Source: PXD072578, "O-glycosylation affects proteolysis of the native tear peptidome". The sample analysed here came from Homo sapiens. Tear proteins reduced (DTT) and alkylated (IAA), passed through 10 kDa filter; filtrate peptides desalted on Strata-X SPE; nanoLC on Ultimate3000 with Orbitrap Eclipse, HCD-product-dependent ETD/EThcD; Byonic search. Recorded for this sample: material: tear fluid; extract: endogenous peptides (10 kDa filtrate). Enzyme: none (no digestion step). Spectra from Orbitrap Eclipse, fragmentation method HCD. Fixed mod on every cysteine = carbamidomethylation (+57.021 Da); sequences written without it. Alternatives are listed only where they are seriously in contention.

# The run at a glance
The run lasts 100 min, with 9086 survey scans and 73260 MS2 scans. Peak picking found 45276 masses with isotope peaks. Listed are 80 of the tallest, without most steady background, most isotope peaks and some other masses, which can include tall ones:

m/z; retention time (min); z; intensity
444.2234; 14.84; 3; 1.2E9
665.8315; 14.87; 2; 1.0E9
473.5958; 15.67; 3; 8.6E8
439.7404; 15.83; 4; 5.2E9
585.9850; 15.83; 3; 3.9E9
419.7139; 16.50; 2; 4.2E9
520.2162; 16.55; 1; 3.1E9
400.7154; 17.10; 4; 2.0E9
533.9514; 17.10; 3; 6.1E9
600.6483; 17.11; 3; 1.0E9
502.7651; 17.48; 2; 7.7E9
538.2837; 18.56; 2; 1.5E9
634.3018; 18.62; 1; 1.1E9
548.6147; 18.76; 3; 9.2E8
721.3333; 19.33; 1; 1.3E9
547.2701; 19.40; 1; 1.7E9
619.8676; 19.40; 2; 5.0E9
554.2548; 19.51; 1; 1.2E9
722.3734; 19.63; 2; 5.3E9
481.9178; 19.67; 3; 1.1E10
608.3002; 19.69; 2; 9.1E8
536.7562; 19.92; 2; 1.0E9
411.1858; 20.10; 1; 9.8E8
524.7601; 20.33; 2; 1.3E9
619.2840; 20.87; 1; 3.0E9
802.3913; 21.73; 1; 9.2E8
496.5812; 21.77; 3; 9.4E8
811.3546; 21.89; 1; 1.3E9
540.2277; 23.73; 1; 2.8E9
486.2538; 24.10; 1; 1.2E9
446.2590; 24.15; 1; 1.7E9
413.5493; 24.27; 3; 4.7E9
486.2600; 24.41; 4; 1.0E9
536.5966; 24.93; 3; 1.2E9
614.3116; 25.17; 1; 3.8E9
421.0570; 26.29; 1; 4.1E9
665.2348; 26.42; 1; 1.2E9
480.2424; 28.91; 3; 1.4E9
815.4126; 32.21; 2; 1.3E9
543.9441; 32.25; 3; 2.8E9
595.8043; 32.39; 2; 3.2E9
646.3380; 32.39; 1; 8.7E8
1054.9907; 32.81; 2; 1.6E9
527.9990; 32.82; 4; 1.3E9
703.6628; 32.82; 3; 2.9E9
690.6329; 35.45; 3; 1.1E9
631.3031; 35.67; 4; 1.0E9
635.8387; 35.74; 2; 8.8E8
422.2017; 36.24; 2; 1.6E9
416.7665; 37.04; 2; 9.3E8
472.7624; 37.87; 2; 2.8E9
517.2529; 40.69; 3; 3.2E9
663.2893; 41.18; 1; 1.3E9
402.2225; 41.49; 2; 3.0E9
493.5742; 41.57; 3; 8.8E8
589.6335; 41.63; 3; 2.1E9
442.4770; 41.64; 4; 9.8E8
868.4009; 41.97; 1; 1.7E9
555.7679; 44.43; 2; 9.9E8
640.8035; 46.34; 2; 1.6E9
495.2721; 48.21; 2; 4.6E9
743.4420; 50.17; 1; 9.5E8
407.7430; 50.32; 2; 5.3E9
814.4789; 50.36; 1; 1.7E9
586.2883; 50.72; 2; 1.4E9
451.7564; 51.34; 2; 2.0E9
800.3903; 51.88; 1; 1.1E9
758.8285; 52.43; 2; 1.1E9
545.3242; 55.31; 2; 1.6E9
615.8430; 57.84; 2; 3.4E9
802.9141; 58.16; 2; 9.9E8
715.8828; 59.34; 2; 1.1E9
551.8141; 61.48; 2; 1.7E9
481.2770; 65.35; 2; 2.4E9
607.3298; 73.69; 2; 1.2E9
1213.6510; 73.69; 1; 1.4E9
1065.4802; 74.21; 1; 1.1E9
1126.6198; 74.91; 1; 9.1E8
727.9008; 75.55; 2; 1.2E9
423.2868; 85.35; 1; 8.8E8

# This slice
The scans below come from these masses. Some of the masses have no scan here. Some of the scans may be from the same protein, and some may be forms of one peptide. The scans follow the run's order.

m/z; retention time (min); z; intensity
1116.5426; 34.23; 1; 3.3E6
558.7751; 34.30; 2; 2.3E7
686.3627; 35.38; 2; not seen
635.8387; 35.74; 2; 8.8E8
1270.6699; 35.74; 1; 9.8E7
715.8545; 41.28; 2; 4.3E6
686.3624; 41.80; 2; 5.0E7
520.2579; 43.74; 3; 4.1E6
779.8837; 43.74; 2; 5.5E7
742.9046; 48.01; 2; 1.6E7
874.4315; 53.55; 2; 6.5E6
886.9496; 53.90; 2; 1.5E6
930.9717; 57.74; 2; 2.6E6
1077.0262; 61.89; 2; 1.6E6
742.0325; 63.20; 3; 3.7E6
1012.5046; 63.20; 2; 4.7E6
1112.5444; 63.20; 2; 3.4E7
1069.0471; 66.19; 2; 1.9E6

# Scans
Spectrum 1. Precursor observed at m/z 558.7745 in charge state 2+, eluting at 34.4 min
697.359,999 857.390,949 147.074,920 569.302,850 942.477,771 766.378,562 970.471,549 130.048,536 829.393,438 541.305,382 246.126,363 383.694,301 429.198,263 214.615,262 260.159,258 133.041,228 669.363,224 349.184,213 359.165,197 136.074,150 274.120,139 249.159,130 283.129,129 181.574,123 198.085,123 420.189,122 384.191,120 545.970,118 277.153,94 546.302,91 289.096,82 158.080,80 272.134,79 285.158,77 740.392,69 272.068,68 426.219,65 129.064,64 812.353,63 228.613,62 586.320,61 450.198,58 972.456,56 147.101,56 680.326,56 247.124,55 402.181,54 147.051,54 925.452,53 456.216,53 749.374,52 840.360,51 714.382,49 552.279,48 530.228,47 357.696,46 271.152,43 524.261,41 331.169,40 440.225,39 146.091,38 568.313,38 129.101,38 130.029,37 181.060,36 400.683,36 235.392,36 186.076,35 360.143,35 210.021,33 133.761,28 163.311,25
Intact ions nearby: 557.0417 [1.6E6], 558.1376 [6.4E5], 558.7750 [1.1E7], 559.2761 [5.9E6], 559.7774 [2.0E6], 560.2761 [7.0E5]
Best candidate: RDSPIQCIQ (very high)
Labelled peaks:
y1-H2O 129.064
y1-NH3 130.048
Imm-C(cam) 133.041
y1 147.074
b4++ 228.613
int(CI-CO) 246.126
y2 260.159
b2 272.134
int(CI) 274.120
int(QC) 289.096
a3 331.169
b6++ 349.184
b3 359.165
y3-H2O 402.181
y3 420.189
b7++ 429.198
b4 456.216
a5 541.305
b5-NH3 552.279
b5 569.302
a6 669.363
b6-NH3 680.326
b6 697.359
a7 829.393
b7-NH3 840.360
b7 857.390
a8 942.477
b8 970.471

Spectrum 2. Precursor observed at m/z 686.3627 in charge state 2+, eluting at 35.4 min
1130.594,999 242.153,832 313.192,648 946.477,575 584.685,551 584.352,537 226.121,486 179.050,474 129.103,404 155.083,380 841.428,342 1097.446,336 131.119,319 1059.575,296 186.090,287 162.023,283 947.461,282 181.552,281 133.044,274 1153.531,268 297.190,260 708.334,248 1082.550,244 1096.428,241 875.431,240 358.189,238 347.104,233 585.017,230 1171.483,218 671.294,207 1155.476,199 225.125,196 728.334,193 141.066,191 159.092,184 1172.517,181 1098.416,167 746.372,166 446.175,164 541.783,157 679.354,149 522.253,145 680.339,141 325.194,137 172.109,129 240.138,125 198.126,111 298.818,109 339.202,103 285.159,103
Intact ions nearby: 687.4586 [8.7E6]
Best candidate: IQAIAENRADAVT (very high)
Labelled peaks:
b2-NH3 225.125
b2 242.153
b3 313.192
b10++ 541.783
y7 746.372
y8 875.431
y9 946.477
y10 1059.575
b10 1082.550
y11 1130.594

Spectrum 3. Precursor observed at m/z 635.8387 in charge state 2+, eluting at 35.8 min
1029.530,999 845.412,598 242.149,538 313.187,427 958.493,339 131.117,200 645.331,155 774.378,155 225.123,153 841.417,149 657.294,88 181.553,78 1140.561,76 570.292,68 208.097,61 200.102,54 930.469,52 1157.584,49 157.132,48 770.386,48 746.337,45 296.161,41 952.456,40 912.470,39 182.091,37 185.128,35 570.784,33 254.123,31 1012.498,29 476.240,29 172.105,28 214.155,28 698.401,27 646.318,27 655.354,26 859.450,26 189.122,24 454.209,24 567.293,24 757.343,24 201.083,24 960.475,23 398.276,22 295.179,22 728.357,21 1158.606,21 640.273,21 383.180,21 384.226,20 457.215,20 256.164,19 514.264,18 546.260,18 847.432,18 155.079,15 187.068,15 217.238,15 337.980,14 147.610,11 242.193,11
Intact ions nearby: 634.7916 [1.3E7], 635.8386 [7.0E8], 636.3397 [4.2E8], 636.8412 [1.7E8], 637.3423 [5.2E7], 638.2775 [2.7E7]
Relative to scan 2, the neutral mass is about 101.05 Da lighter. The peaks in common include scan 2's b2 and b3. Moved by the same mass: scan 2's y7 to 645.331 (y6 here), y8 to 774.378 (y7 here), y9 to 845.412 (y8 here), y11 to 1029.530 (y10 here).
Best candidate: IQAIAENRADAV (very high)
Labelled peaks:
int(AI-CO) 157.132
int(AI) 185.128
y2 189.122
int(QA) 200.102
a2 214.155
b2-NH3 225.123
b2 242.149
int(AIA) 256.164
b3-H2O 295.179
b3-NH3 296.161
b3 313.187
int(QAIA) 384.226
int(NRAD) 457.215
y5-NH3 514.264
y11-H2O++ 570.292
y11-NH3++ 570.784
y6 645.331
y7-NH3 757.343
y7 774.378
y8 845.412
y9 958.493
y10-NH3 1012.498
y10 1029.530
y11-NH3 1140.561
y11 1157.584

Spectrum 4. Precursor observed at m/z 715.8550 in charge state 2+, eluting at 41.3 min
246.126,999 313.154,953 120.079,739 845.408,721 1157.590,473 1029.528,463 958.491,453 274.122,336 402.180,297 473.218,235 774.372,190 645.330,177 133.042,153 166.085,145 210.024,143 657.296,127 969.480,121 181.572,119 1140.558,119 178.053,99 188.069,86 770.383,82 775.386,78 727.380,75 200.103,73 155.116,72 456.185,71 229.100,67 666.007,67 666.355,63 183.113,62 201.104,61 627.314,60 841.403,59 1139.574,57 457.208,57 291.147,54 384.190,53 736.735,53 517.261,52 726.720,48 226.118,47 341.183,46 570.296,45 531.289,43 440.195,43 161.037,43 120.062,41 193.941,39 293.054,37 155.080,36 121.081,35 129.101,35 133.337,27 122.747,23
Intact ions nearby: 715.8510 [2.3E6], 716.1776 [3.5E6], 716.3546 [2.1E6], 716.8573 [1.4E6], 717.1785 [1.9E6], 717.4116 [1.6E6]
Relative to scan 3, this peptide measures about 160.03 Da heavier. Recurring here: scan 3's y6, y7, y8, y9, y10 and y11. Moved by the same mass: that scan's b2 to 402.180 (b3 here), b3 to 473.218 (b4 here).
Best candidate: CIQAIAENRADAV (very high)
Labelled peaks:
a1 133.042
int(QA) 200.103
a2 246.126
b2 274.122
b3 402.180
b4 473.218
y5 531.289
y11-H2O++ 570.296
y6-H2O 627.314
y6 645.330
y7 774.372
y8 845.408
y9 958.491
y10 1029.528
y11-H2O 1139.574
y11-NH3 1140.558
y11 1157.590

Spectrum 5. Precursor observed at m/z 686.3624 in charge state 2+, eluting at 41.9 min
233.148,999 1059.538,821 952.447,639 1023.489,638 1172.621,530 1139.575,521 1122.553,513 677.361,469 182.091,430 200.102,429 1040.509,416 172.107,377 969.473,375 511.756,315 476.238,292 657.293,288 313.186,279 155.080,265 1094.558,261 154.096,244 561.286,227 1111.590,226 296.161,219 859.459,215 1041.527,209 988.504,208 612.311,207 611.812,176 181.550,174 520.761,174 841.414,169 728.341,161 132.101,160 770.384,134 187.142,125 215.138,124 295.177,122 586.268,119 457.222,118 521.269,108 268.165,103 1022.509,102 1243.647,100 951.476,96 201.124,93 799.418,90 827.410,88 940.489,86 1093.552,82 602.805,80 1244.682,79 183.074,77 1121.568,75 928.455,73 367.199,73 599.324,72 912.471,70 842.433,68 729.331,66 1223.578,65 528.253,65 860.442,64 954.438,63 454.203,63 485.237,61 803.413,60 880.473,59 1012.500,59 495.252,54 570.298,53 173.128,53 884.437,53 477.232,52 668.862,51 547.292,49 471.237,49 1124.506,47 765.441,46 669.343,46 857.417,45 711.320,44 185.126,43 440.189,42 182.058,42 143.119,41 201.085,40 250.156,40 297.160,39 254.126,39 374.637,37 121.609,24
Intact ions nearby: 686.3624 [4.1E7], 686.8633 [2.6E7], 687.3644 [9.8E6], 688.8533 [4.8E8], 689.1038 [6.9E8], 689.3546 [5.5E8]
Best candidate: QAIAENRADAVTL (very high)
Labelled peaks:
y1 132.101
a2 172.107
int(VT-CO) 173.128
b2-H2O 182.091
b2-NH3 183.074
int(AI) 185.126
b2 200.102
int(AE) 201.085
int(VT) 201.124
y2-H2O 215.138
y2 233.148
b3-H2O 295.177
b3-NH3 296.161
b3 313.186
b4-NH3 367.199
b9-H2O++ 476.238
b9++ 485.237
b5-H2O 495.252
b10-H2O++ 511.756
b10++ 520.761
y10-H2O++ 521.269
b11-H2O++ 561.286
b11++ 570.298
b12-H2O++ 611.812
b12-H2O++ M+1 612.311
precursor-H2O++ 677.361
y8-NH3 842.433
y8 859.459
b9-NH3 952.447
b9 969.473
y9 988.504
b10-H2O 1022.509
b10-NH3 1023.489
b10 1040.509
y10-H2O 1041.527
y10 1059.538
b11-H2O 1121.568
b11-NH3 1122.553
b11 1139.575
y11 1172.621
b12-NH3 1223.578
y12 1243.647

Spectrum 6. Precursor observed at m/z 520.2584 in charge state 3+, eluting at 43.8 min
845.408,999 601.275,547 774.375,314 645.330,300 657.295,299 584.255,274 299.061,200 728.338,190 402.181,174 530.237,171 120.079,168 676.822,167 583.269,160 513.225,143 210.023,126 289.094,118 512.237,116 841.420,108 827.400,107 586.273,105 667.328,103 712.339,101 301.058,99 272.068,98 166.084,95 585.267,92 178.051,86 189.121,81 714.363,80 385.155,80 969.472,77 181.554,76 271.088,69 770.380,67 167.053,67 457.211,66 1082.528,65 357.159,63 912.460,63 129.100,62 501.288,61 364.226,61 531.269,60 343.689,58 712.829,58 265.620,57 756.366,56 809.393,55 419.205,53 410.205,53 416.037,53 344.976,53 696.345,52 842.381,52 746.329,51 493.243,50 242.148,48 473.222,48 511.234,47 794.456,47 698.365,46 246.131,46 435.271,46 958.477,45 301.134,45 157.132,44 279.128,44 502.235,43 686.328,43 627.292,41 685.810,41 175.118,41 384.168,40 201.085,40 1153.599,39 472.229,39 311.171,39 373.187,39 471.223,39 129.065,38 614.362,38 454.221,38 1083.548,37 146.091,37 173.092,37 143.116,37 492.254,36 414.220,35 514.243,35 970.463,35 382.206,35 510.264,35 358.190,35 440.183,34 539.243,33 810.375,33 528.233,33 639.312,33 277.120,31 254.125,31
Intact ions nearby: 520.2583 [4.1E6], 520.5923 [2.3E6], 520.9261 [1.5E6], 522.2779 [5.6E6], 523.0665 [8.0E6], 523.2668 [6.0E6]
Relative to scan 4, this peptide measures about 128.06 Da heavier. Recurring here: that scan's y6, y7, y8 and y9. Moved by the same mass: that scan's b2 to 402.181 (b3 here), b3 to 530.237 (b4 here), b4 to 601.275 (b5 here).
Best candidate: QCIQAIAENRADAV (very high)
Labelled peaks:
int(AE-CO) 173.092
y2 189.121
int(AE) 201.085
int(IQ) 242.148
b2-H2O 271.088
b2-NH3 272.068
b2 289.094
b3-H2O 384.168
b3-NH3 385.155
b3 402.181
int(NRAD) 457.211
b4-H2O 512.237
b4 530.237
b5-H2O 583.269
b5-NH3 584.255
b5 601.275
y6 645.330
b12-H2O++ 676.822
b6-H2O 696.345
b13-H2O++ 712.339
b13-NH3++ 712.829
b6 714.363
y7-H2O 756.366
y7 774.375
y8-H2O 827.400
y8 845.408
y9 958.477

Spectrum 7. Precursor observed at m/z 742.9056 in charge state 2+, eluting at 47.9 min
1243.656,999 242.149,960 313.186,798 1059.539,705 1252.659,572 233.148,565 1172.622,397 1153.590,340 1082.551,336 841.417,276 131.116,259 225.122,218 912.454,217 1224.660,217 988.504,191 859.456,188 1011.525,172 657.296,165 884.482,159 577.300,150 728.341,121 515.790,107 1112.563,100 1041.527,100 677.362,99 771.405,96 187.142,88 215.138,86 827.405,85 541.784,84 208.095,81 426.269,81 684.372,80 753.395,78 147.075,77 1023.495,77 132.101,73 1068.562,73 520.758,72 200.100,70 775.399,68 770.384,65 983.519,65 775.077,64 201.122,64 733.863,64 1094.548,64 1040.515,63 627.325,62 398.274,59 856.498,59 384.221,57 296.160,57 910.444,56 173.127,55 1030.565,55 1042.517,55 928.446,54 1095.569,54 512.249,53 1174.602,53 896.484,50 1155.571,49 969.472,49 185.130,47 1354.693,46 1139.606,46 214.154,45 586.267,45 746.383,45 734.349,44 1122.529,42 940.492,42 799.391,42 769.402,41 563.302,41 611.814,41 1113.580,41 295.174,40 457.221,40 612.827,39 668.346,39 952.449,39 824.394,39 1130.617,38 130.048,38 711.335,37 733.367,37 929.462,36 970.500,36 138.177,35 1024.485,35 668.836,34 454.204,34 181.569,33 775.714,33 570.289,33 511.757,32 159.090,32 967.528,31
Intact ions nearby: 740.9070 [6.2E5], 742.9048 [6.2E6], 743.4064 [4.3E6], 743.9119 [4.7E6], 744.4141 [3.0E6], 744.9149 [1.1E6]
Compared with scan 2, this peptide measures about 113.09 Da heavier. Recurring here: scan 2's b2, b3, b10 and b10++. Moved by the same mass: that scan's y7 to 859.456 (y8 here), y8 to 988.504 (y9 here), y9 to 1059.539 (y10 here), y11 to 1243.656 (y12 here).
Best candidate: IQAIAENRADAVTL (very high)
Labelled peaks:
y1 132.101
int(VT-CO) 173.127
int(AI) 185.130
int(QA) 200.100
int(VT) 201.122
a2 214.154
y2-H2O 215.138
b2-NH3 225.122
y2 233.148
b2 242.149
b3-H2O 295.174
b3-NH3 296.160
b3 313.186
int(QAIA) 384.221
a4 398.274
b4 426.269
b10++ 541.784
b11++ 577.300
b13-H2O++ 668.346
b13-NH3++ 668.836
b13++ 677.362
y8 859.456
b8 896.484
b9 967.528
y9-H2O 970.500
y9 988.504
y10-H2O 1041.527
y10-NH3 1042.517
y10 1059.539
b10 1082.551
b11 1153.590
y11 1172.622
a12 1224.660
y12 1243.656
b12 1252.659
y13-NH3 1354.693

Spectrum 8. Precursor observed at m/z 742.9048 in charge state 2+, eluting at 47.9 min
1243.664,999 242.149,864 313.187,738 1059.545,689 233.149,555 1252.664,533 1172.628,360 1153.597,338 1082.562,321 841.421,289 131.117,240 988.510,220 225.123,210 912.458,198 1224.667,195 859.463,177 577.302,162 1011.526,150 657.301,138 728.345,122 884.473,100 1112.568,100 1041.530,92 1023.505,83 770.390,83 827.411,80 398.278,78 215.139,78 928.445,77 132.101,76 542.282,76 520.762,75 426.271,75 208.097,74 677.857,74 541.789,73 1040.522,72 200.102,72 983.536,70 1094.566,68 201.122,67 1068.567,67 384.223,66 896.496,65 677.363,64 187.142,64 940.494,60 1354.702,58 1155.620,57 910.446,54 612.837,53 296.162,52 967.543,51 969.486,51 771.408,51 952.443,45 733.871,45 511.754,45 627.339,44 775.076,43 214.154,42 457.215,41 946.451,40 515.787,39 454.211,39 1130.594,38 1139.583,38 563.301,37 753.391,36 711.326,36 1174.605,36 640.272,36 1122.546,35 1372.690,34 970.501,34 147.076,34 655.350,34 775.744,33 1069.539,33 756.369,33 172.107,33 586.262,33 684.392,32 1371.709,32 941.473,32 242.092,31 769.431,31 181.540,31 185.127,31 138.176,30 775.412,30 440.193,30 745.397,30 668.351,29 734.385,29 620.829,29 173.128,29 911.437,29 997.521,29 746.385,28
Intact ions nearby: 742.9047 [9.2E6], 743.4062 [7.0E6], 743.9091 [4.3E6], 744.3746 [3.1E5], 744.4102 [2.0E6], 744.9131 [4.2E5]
The same precursor as scan 7 and at about the same time. Shared peaks include scan 7's b13++, y1, y2, y8, y9, y10, y11 and y12.
Best candidate: IQAIAENRADAVTL (very high)
Labelled peaks:
y1 132.101
int(QA-CO) 172.107
int(VT-CO) 173.128
int(AI) 185.127
int(QA) 200.102
int(VT) 201.122
a2 214.154
y2-H2O 215.139
b2-NH3 225.123
y2 233.149
b2 242.149
b3-NH3 296.162
b3 313.187
int(QAIA) 384.223
a4 398.278
b4 426.271
int(NRAD) 457.215
b10++ 541.789
b11++ 577.302
b13-H2O++ 668.351
b13++ 677.363
y13-NH3++ 677.857
y8 859.463
b8 896.496
y9-H2O 970.501
y9 988.510
y10-H2O 1041.530
y10 1059.545
b10 1082.562
b11 1153.597
y11 1172.628
a12 1224.667
y12 1243.664
b12 1252.664
y13-NH3 1354.702

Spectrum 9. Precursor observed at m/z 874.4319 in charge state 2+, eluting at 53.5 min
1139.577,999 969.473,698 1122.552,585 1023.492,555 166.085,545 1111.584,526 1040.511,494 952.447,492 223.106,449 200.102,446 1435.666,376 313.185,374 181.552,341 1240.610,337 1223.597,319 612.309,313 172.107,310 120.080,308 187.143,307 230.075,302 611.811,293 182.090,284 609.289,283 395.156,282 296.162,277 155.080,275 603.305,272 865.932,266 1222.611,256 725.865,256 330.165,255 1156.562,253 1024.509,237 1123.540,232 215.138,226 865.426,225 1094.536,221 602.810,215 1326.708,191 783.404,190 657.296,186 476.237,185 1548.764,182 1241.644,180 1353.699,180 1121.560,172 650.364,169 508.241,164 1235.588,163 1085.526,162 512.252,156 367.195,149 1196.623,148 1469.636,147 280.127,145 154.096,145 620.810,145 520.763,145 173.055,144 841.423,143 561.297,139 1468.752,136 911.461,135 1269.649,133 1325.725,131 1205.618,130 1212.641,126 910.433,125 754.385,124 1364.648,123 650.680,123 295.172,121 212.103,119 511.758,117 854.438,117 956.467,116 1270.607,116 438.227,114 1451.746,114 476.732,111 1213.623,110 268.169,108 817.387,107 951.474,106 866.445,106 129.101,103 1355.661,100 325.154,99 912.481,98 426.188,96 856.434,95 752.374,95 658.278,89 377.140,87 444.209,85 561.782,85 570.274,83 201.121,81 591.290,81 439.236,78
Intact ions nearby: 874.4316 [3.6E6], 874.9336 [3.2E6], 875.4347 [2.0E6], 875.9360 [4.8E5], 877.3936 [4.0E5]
Against scan 5, the neutral mass is about 376.14 Da heavier. Shared peaks include that scan's b2, b3, b9, b10, b10++ and b11. Moved by the same mass: that scan's y1 to 508.241 (y5 here), y2 to 609.289 (y6 here), y8 to 1235.588 (y12 here), y9 to 1364.648 (y13 here), y10 to 1435.666 (y14 here).
Best candidate: QAIAENRADAVTLDGGF (very high)
Labelled peaks:
Imm-F 120.080
y1 166.085
a2 172.107
int(DG) 173.055
b2-H2O 182.090
int(TL-CO) 187.143
b2 200.102
int(VT) 201.121
int(TL) 215.138
y2 223.106
int(DGG) 230.075
y3 280.127
b3-H2O 295.172
b3-NH3 296.162
b3 313.185
int(TLD) 330.165
b4-NH3 367.195
y4-H2O 377.140
y4 395.156
b9-H2O++ 476.237
b9-NH3++ 476.732
y5 508.241
b10-H2O++ 511.758
b10-NH3++ 512.252
b10++ 520.763
b11-H2O++ 561.297
b11-NH3++ 561.782
y6 609.289
b12-H2O++ 611.811
b12-NH3++ 612.309
b12++ 620.810
b14-H2O++ 725.865
b15-H2O++ 754.385
b7 783.404
b8 854.438
precursor-H2O++ 865.426
precursor-NH3++ 865.932
b9-H2O 951.474
b9-NH3 952.447
b9 969.473
b10-NH3 1023.492
b10 1040.511
a11 1111.584
y11 1121.560
b11-NH3 1122.552
b11 1139.577
b12-H2O 1222.611
b12-NH3 1223.597
y12 1235.588
b12 1240.610
b13 1353.699
y13 1364.648
y14 1435.666
b14 1468.752
y15 1548.764

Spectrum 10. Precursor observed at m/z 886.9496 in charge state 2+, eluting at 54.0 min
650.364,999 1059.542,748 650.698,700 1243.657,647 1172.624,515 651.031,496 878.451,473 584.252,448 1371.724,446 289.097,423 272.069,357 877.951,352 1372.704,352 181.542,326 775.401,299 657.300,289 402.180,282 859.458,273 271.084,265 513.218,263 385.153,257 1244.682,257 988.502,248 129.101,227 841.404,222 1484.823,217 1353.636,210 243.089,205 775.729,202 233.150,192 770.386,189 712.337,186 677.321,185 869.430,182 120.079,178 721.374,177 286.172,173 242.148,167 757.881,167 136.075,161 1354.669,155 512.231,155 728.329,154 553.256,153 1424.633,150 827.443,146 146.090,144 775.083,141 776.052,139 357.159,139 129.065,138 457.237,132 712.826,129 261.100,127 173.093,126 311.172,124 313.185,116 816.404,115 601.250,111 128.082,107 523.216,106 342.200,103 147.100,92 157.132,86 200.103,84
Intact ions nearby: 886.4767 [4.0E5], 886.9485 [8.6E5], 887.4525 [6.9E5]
Compared with scan 6, this peptide measures about 214.13 Da heavier. Shared peaks include scan 6's b2 and b3. Shifted by that mass: scan 6's y6 to 859.458 (y8 here), y7 to 988.502 (y9 here), y8 to 1059.542 (y10 here), y9 to 1172.624 (y11 here).
Best candidate: QCIQAIAENRADAVTL (very high)
Labelled peaks:
int(QA) 200.103
y2 233.150
int(IQ) 242.148
a2 261.100
b2-H2O 271.084
b2-NH3 272.069
b2 289.097
int(IQA) 313.185
b3-NH3 385.153
b3 402.180
b4-H2O 512.231
b4-NH3 513.218
b5-NH3 584.252
b12-NH3++ 677.321
b13-H2O++ 712.337
b13-NH3++ 712.826
y8 859.458
precursor-H2O++ 877.951
precursor-NH3++ 878.451
y9 988.502
y10 1059.542
y11 1172.624
y12 1243.657
b12-NH3 1353.636
y13 1371.724
b13-NH3 1424.633
y14 1484.823

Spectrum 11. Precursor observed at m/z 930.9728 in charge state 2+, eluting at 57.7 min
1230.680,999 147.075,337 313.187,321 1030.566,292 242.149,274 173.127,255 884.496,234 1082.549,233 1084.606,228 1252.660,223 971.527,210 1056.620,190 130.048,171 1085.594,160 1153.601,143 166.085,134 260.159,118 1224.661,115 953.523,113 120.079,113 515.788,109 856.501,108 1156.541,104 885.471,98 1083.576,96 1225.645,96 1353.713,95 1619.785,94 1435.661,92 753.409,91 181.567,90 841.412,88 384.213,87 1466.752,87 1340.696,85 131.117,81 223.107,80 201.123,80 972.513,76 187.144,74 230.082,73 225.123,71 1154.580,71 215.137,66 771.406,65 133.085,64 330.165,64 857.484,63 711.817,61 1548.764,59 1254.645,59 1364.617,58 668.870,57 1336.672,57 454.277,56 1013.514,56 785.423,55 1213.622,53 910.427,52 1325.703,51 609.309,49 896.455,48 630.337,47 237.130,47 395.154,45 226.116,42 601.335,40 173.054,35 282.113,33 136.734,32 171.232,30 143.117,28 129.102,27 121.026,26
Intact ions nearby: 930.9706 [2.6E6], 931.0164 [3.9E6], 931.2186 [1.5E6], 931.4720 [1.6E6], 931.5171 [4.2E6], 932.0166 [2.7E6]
Against scan 9, the neutral mass is about 113.08 Da heavier. Shared peaks include that scan's y1, y2, y4, y14 and y15. Moved by the same mass: scan 9's b2 to 313.187 (b3 here), b9 to 1082.549 (b10 here), b10 to 1153.601 (b11 here), b11 to 1252.660 (b12 here), b12 to 1353.713 (b13 here).
Best candidate: IQAIAENRADAVTLDGGF (very high)
Labelled peaks:
Imm-F 120.079
y1 166.085
y2 223.107
b2-NH3 225.123
b2 242.149
b3 313.187
int(TLD) 330.165
y4 395.154
y12-H2O++ 609.309
b10 1082.549
b11 1153.601
a12 1224.661
b12 1252.660
a13 1325.703
b13-NH3 1336.672
b13 1353.713
y14 1435.661
y15 1548.764
y16 1619.785

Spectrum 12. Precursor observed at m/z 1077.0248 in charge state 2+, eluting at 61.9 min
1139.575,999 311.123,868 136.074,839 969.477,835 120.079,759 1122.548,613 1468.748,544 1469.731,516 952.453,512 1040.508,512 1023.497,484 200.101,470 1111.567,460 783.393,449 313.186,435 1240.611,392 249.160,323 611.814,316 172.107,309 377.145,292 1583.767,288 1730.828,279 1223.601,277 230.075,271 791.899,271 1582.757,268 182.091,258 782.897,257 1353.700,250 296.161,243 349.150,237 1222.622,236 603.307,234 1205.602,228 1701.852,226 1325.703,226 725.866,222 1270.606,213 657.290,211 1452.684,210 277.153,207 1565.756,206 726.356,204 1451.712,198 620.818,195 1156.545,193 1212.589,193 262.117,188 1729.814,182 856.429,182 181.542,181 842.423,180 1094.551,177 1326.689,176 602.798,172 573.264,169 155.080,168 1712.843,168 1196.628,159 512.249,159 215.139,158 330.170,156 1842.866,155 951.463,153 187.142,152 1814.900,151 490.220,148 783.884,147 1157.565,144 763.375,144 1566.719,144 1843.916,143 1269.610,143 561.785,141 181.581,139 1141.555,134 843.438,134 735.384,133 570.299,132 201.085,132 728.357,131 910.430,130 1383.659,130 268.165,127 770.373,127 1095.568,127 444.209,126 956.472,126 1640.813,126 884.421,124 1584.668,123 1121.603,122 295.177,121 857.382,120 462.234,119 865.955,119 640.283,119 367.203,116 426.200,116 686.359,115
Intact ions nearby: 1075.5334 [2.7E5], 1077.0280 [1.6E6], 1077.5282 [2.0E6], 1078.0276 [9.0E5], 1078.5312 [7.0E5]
Compared with scan 9, the neutral mass is about 405.19 Da heavier. Shared peaks include scan 9's b3, b9, b10, b11, b12, b12++, b13 and b14.
Best candidate: QAIAENRADAVTLDGGFIYE (very high)
Labelled peaks:
Imm-F 120.079
Imm-Y 136.074
a2 172.107
b2-H2O 182.091
int(TL-CO) 187.142
b2 200.101
int(AE) 201.085
int(TL) 215.139
int(DGG) 230.075
int(IY-CO) 249.160
int(GGF) 262.117
int(IY) 277.153
b3-H2O 295.177
b3-NH3 296.161
y2 311.123
b3 313.186
b4-NH3 367.203
int(DGGF) 377.145
b10-NH3++ 512.249
b11-NH3++ 561.785
b11++ 570.299
b12-H2O++ 611.814
b12++ 620.818
b14-H2O++ 725.866
b14-NH3++ 726.356
b15++ 763.375
b16-H2O++ 782.897
b16-NH3++ 783.393
b16++ 791.899
b17-H2O++ 856.429
b9-H2O 951.463
b9-NH3 952.453
b9 969.477
b10-NH3 1023.497
b10 1040.508
b11-NH3 1122.548
b11 1139.575
b12-H2O 1222.622
b12-NH3 1223.601
b12 1240.611
b13 1353.700
b14-NH3 1451.712
b14 1468.748
b16-NH3 1565.756
b16 1582.757
b16 M+1 1583.767
y15 1640.813
b17-NH3 1712.843

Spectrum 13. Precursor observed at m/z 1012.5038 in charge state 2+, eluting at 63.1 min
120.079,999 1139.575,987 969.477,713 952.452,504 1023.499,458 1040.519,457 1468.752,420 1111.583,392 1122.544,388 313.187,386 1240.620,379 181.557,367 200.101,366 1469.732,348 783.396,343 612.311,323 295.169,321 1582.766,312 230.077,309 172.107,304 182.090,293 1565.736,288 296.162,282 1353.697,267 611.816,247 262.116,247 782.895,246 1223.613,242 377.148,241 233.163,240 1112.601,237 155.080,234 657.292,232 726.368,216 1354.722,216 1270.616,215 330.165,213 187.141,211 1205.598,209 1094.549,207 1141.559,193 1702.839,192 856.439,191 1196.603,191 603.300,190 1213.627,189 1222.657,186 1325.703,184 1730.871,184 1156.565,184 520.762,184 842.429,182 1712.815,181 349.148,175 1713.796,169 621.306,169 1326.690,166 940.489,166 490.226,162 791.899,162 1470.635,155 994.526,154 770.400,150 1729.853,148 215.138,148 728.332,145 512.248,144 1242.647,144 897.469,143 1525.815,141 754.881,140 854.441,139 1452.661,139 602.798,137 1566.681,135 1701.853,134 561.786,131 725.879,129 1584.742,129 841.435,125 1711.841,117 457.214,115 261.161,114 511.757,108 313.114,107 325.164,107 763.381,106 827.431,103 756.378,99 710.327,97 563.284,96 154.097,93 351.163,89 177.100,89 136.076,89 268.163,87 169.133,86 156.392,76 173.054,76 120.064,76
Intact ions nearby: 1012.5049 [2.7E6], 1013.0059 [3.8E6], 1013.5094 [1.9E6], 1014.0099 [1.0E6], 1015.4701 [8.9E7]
Compared with scan 12, this peptide measures about 129.04 Da lighter. Recurring here: that scan's b10, b11, b12, b13, b14, b15++, b16 and b16++.
Best candidate: QAIAENRADAVTLDGGFIY (very high)
Labelled peaks:
Imm-F 120.079
Imm-Y 136.076
a2 172.107
b2-H2O 182.090
b2 200.101
int(TL) 215.138
int(DGG) 230.077
int(FI-CO) 233.163
int(FI) 261.161
int(GGF) 262.116
y2 295.169
b3-NH3 296.162
b3 313.187
int(TLD) 330.165
int(DGGF) 377.148
int(NRAD) 457.214
b10-H2O++ 511.757
b10-NH3++ 512.248
b10++ 520.762
b11-NH3++ 561.786
b12-H2O++ 611.816
b12-NH3++ 612.311
b14-H2O++ 725.879
b14-NH3++ 726.368
b15-NH3++ 754.881
y14++ 756.378
b15++ 763.381
b16-H2O++ 782.895
b7 783.396
b16++ 791.899
b8 854.441
b17-H2O++ 856.439
b9-NH3 952.452
b9 969.477
b10-NH3 1023.499
b10 1040.519
a11 1111.583
b11-NH3 1122.544
b11 1139.575
b12-NH3 1223.613
b12 1240.620
b13 1353.697
b14 1468.752
b16-NH3 1565.736
b16 1582.766
a17 1701.853
y16 1711.841
b17-NH3 1712.815
b17 1729.853

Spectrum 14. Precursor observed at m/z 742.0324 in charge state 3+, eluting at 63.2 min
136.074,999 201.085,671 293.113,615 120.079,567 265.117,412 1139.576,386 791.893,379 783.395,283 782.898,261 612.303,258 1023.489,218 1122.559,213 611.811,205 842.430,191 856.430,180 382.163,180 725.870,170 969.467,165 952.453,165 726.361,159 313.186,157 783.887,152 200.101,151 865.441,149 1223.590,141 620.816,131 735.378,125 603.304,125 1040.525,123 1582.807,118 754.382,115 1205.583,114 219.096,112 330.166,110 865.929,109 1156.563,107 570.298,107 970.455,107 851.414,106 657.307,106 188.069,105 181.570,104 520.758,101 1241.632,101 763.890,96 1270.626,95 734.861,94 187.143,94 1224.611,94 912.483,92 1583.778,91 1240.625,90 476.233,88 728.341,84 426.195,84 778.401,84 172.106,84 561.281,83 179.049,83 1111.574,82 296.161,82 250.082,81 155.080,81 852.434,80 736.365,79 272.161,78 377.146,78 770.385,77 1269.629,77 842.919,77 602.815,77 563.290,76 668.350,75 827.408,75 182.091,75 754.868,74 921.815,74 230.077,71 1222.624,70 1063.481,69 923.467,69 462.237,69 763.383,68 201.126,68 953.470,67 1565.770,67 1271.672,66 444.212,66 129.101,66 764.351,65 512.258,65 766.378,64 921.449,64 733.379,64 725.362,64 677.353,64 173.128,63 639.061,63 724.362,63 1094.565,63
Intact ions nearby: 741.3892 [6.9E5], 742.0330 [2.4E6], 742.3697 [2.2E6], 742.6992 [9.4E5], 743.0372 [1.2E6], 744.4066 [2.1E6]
Compared with scan 12, this peptide measures about 71.04 Da heavier. Recurring here: that scan's b9, b10, b11, b11++, b12, b12++, b15++ and b16++. Moved by the same mass: that scan's y2 to 382.163 (y3 here).
Best candidate: QAIAENRADAVTLDGGFIYEA (very high)
Labelled peaks:
Imm-F 120.079
Imm-Y 136.074
a2 172.106
b2-H2O 182.091
b2 200.101
y2-H2O 201.085
y2 219.096
int(DGG) 230.077
int(YE-CO) 265.117
int(AVT) 272.161
int(YE) 293.113
b3-NH3 296.161
b3 313.186
int(TLD) 330.166
int(DGGF) 377.146
y3 382.163
b9-H2O++ 476.233
b10++ 520.758
b11-H2O++ 561.281
b11++ 570.298
b12-H2O++ 611.811
b12-NH3++ 612.303
b12++ 620.816
b13-H2O++ 668.350
b13++ 677.353
b14-H2O++ 725.870
b14-NH3++ 726.361
b14++ 734.861
precursor-NH3+++ 736.365
b15-H2O++ 754.382
b15-NH3++ 754.868
b15++ 763.383
b15++ M+1 763.890
b7-NH3 766.378
b16-H2O++ 782.898
b7 783.395
b16++ 791.893
y16++ 856.430
b17++ 865.441
b9-NH3 952.453
b9 969.467
b10-NH3 1023.489
b10 1040.525
b11-NH3 1122.559
b11 1139.576
b12-H2O 1222.624
b12-NH3 1223.590
b12 1240.625
b12 M+1 1241.632
b16-NH3 1565.770
b16 1582.807

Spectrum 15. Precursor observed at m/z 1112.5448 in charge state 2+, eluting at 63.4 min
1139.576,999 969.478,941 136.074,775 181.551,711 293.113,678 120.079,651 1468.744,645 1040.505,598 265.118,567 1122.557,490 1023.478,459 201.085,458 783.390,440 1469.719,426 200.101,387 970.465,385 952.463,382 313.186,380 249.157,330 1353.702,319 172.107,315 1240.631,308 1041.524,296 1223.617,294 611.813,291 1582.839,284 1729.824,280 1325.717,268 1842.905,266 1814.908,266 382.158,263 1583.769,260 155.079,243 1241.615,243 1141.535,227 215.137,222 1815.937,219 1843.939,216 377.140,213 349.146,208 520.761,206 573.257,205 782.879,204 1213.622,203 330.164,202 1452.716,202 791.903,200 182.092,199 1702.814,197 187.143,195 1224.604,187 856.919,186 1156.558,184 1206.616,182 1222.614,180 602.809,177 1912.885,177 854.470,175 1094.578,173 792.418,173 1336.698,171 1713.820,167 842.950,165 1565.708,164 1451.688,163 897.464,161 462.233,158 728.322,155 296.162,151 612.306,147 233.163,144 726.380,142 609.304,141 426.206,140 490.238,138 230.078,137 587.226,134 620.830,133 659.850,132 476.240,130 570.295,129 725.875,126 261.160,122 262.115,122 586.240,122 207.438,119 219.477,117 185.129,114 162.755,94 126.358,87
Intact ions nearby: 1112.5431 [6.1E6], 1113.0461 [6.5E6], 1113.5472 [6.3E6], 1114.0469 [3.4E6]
The same neutral mass as scan 14, at another charge and at about the same time. Shared peaks include scan 14's b9, b10, b10++, b11, b11++, b12, b16++ and y3.
Best candidate: QAIAENRADAVTLDGGFIYEA (very high)
Labelled peaks:
Imm-F 120.079
Imm-Y 136.074
a2 172.107
b2-H2O 182.092
int(AI) 185.129
int(TL-CO) 187.143
b2 200.101
y2-H2O 201.085
int(TL) 215.137
int(DGG) 230.078
int(FI-CO) 233.163
int(FI) 261.160
int(YE-CO) 265.118
int(YE) 293.113
b3-NH3 296.162
b3 313.186
int(TLD) 330.164
y3 382.158
b10++ 520.761
b11++ 570.295
b6-H2O 609.304
b12-H2O++ 611.813
b12-NH3++ 612.306
b14-H2O++ 725.875
b14-H2O++ M+1 726.380
b16-H2O++ 782.879
b16-NH3++ 783.390
b16++ 791.903
b17-NH3++ 856.919
b9-NH3 952.463
b9 969.478
b10-NH3 1023.478
b10 1040.505
b11-NH3 1122.557
b11 1139.576
b12-H2O 1222.614
b12-NH3 1223.617
b12 1240.631
a13 1325.717
b13-NH3 1336.698
b13 1353.702
b14-NH3 1451.688
b14 1468.744
b17 1729.824
b18 1842.905

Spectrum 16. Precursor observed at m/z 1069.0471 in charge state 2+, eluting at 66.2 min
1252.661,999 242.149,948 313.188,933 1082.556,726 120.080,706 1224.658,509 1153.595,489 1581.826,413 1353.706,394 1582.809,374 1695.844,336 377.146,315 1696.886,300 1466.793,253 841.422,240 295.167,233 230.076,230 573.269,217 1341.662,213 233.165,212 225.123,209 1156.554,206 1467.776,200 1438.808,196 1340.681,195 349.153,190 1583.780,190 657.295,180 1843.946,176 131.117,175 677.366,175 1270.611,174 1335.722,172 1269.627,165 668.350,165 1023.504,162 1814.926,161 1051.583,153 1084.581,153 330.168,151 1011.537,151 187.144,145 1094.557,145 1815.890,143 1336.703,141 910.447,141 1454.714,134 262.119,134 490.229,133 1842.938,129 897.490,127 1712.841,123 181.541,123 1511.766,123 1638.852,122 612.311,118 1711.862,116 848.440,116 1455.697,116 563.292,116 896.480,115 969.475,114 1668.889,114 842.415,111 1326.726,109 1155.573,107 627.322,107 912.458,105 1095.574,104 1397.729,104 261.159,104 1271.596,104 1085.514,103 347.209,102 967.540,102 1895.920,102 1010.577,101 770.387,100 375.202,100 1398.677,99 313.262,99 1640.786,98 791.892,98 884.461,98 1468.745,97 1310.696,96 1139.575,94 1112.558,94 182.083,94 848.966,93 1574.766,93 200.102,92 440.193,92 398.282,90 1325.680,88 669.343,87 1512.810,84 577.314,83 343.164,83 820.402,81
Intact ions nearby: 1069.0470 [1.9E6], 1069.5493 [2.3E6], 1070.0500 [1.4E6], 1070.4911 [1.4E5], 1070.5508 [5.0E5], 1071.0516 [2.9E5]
Against scan 13, the neutral mass is about 113.09 Da heavier. The peaks in common include scan 13's y2 and y16. Moved by the same mass: scan 13's b2 to 313.188 (b3 here), b7 to 896.480 (b8 here), b8 to 967.540 (b9 here), b9 to 1082.556 (b10 here), b10 to 1153.595 (b11 here).
Best candidate: IQAIAENRADAVTLDGGFIY (very high)
Labelled peaks:
Imm-F 120.080
y1 182.083
int(QA) 200.102
b2-NH3 225.123
int(DGG) 230.076
int(FI-CO) 233.165
b2 242.149
int(FI) 261.159
int(GGF) 262.119
y2 295.167
b3 313.188
int(TLD) 330.168
int(LDGG) 343.164
int(GGFI) 375.202
int(DGGF) 377.146
b13-H2O++ 668.350
b13++ 677.366
b17++ 848.440
b8 896.480
b8 M+1 897.490
b9 967.540
b10 1082.556
b11 1153.595
b12 1252.661
b13-H2O 1335.722
b13-NH3 1336.703
b13 1353.706
y13 1397.729
a14 1438.808
b14 1466.793
y14 1511.766
b15 1581.826
b16 1638.852
y15 1640.786
b17 1695.844
y16 1711.862
b18 1842.938
b18 M+1 1843.946
y18 1895.920

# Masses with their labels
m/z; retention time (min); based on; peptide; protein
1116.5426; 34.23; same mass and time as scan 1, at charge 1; RDSPIQCIQ; LTF
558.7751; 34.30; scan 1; RDSPIQCIQ; LTF
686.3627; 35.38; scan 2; IQAIAENRADAVT; LTF
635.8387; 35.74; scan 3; IQAIAENRADAV; LTF
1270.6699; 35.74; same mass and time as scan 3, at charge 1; IQAIAENRADAV; LTF
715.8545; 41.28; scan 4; CIQAIAENRADAV; LTF
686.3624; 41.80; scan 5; QAIAENRADAVTL; LTF
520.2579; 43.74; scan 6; QCIQAIAENRADAV; LTF
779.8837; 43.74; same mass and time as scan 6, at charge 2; QCIQAIAENRADAV; LTF
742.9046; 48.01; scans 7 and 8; IQAIAENRADAVTL; LTF
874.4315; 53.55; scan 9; QAIAENRADAVTLDGGF; LTF
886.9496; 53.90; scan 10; QCIQAIAENRADAVTL; LTF
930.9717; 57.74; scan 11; IQAIAENRADAVTLDGGF; LTF
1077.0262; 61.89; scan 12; QAIAENRADAVTLDGGFIYE; LTF
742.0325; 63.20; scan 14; QAIAENRADAVTLDGGFIYEA; LTF
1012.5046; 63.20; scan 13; QAIAENRADAVTLDGGFIY; LTF
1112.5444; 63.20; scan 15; QAIAENRADAVTLDGGFIYEA; LTF
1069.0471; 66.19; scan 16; IQAIAENRADAVTLDGGFIY; LTF

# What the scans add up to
- Scans 1, 2, 3, 4, 5, 6, 7, 8, 9, 10, 11, 12, 13, 14, 15 and 16: 14 peptides of Lactotransferrin (LTF, P02788). These scans cover residues 58-86 of its 710 residues.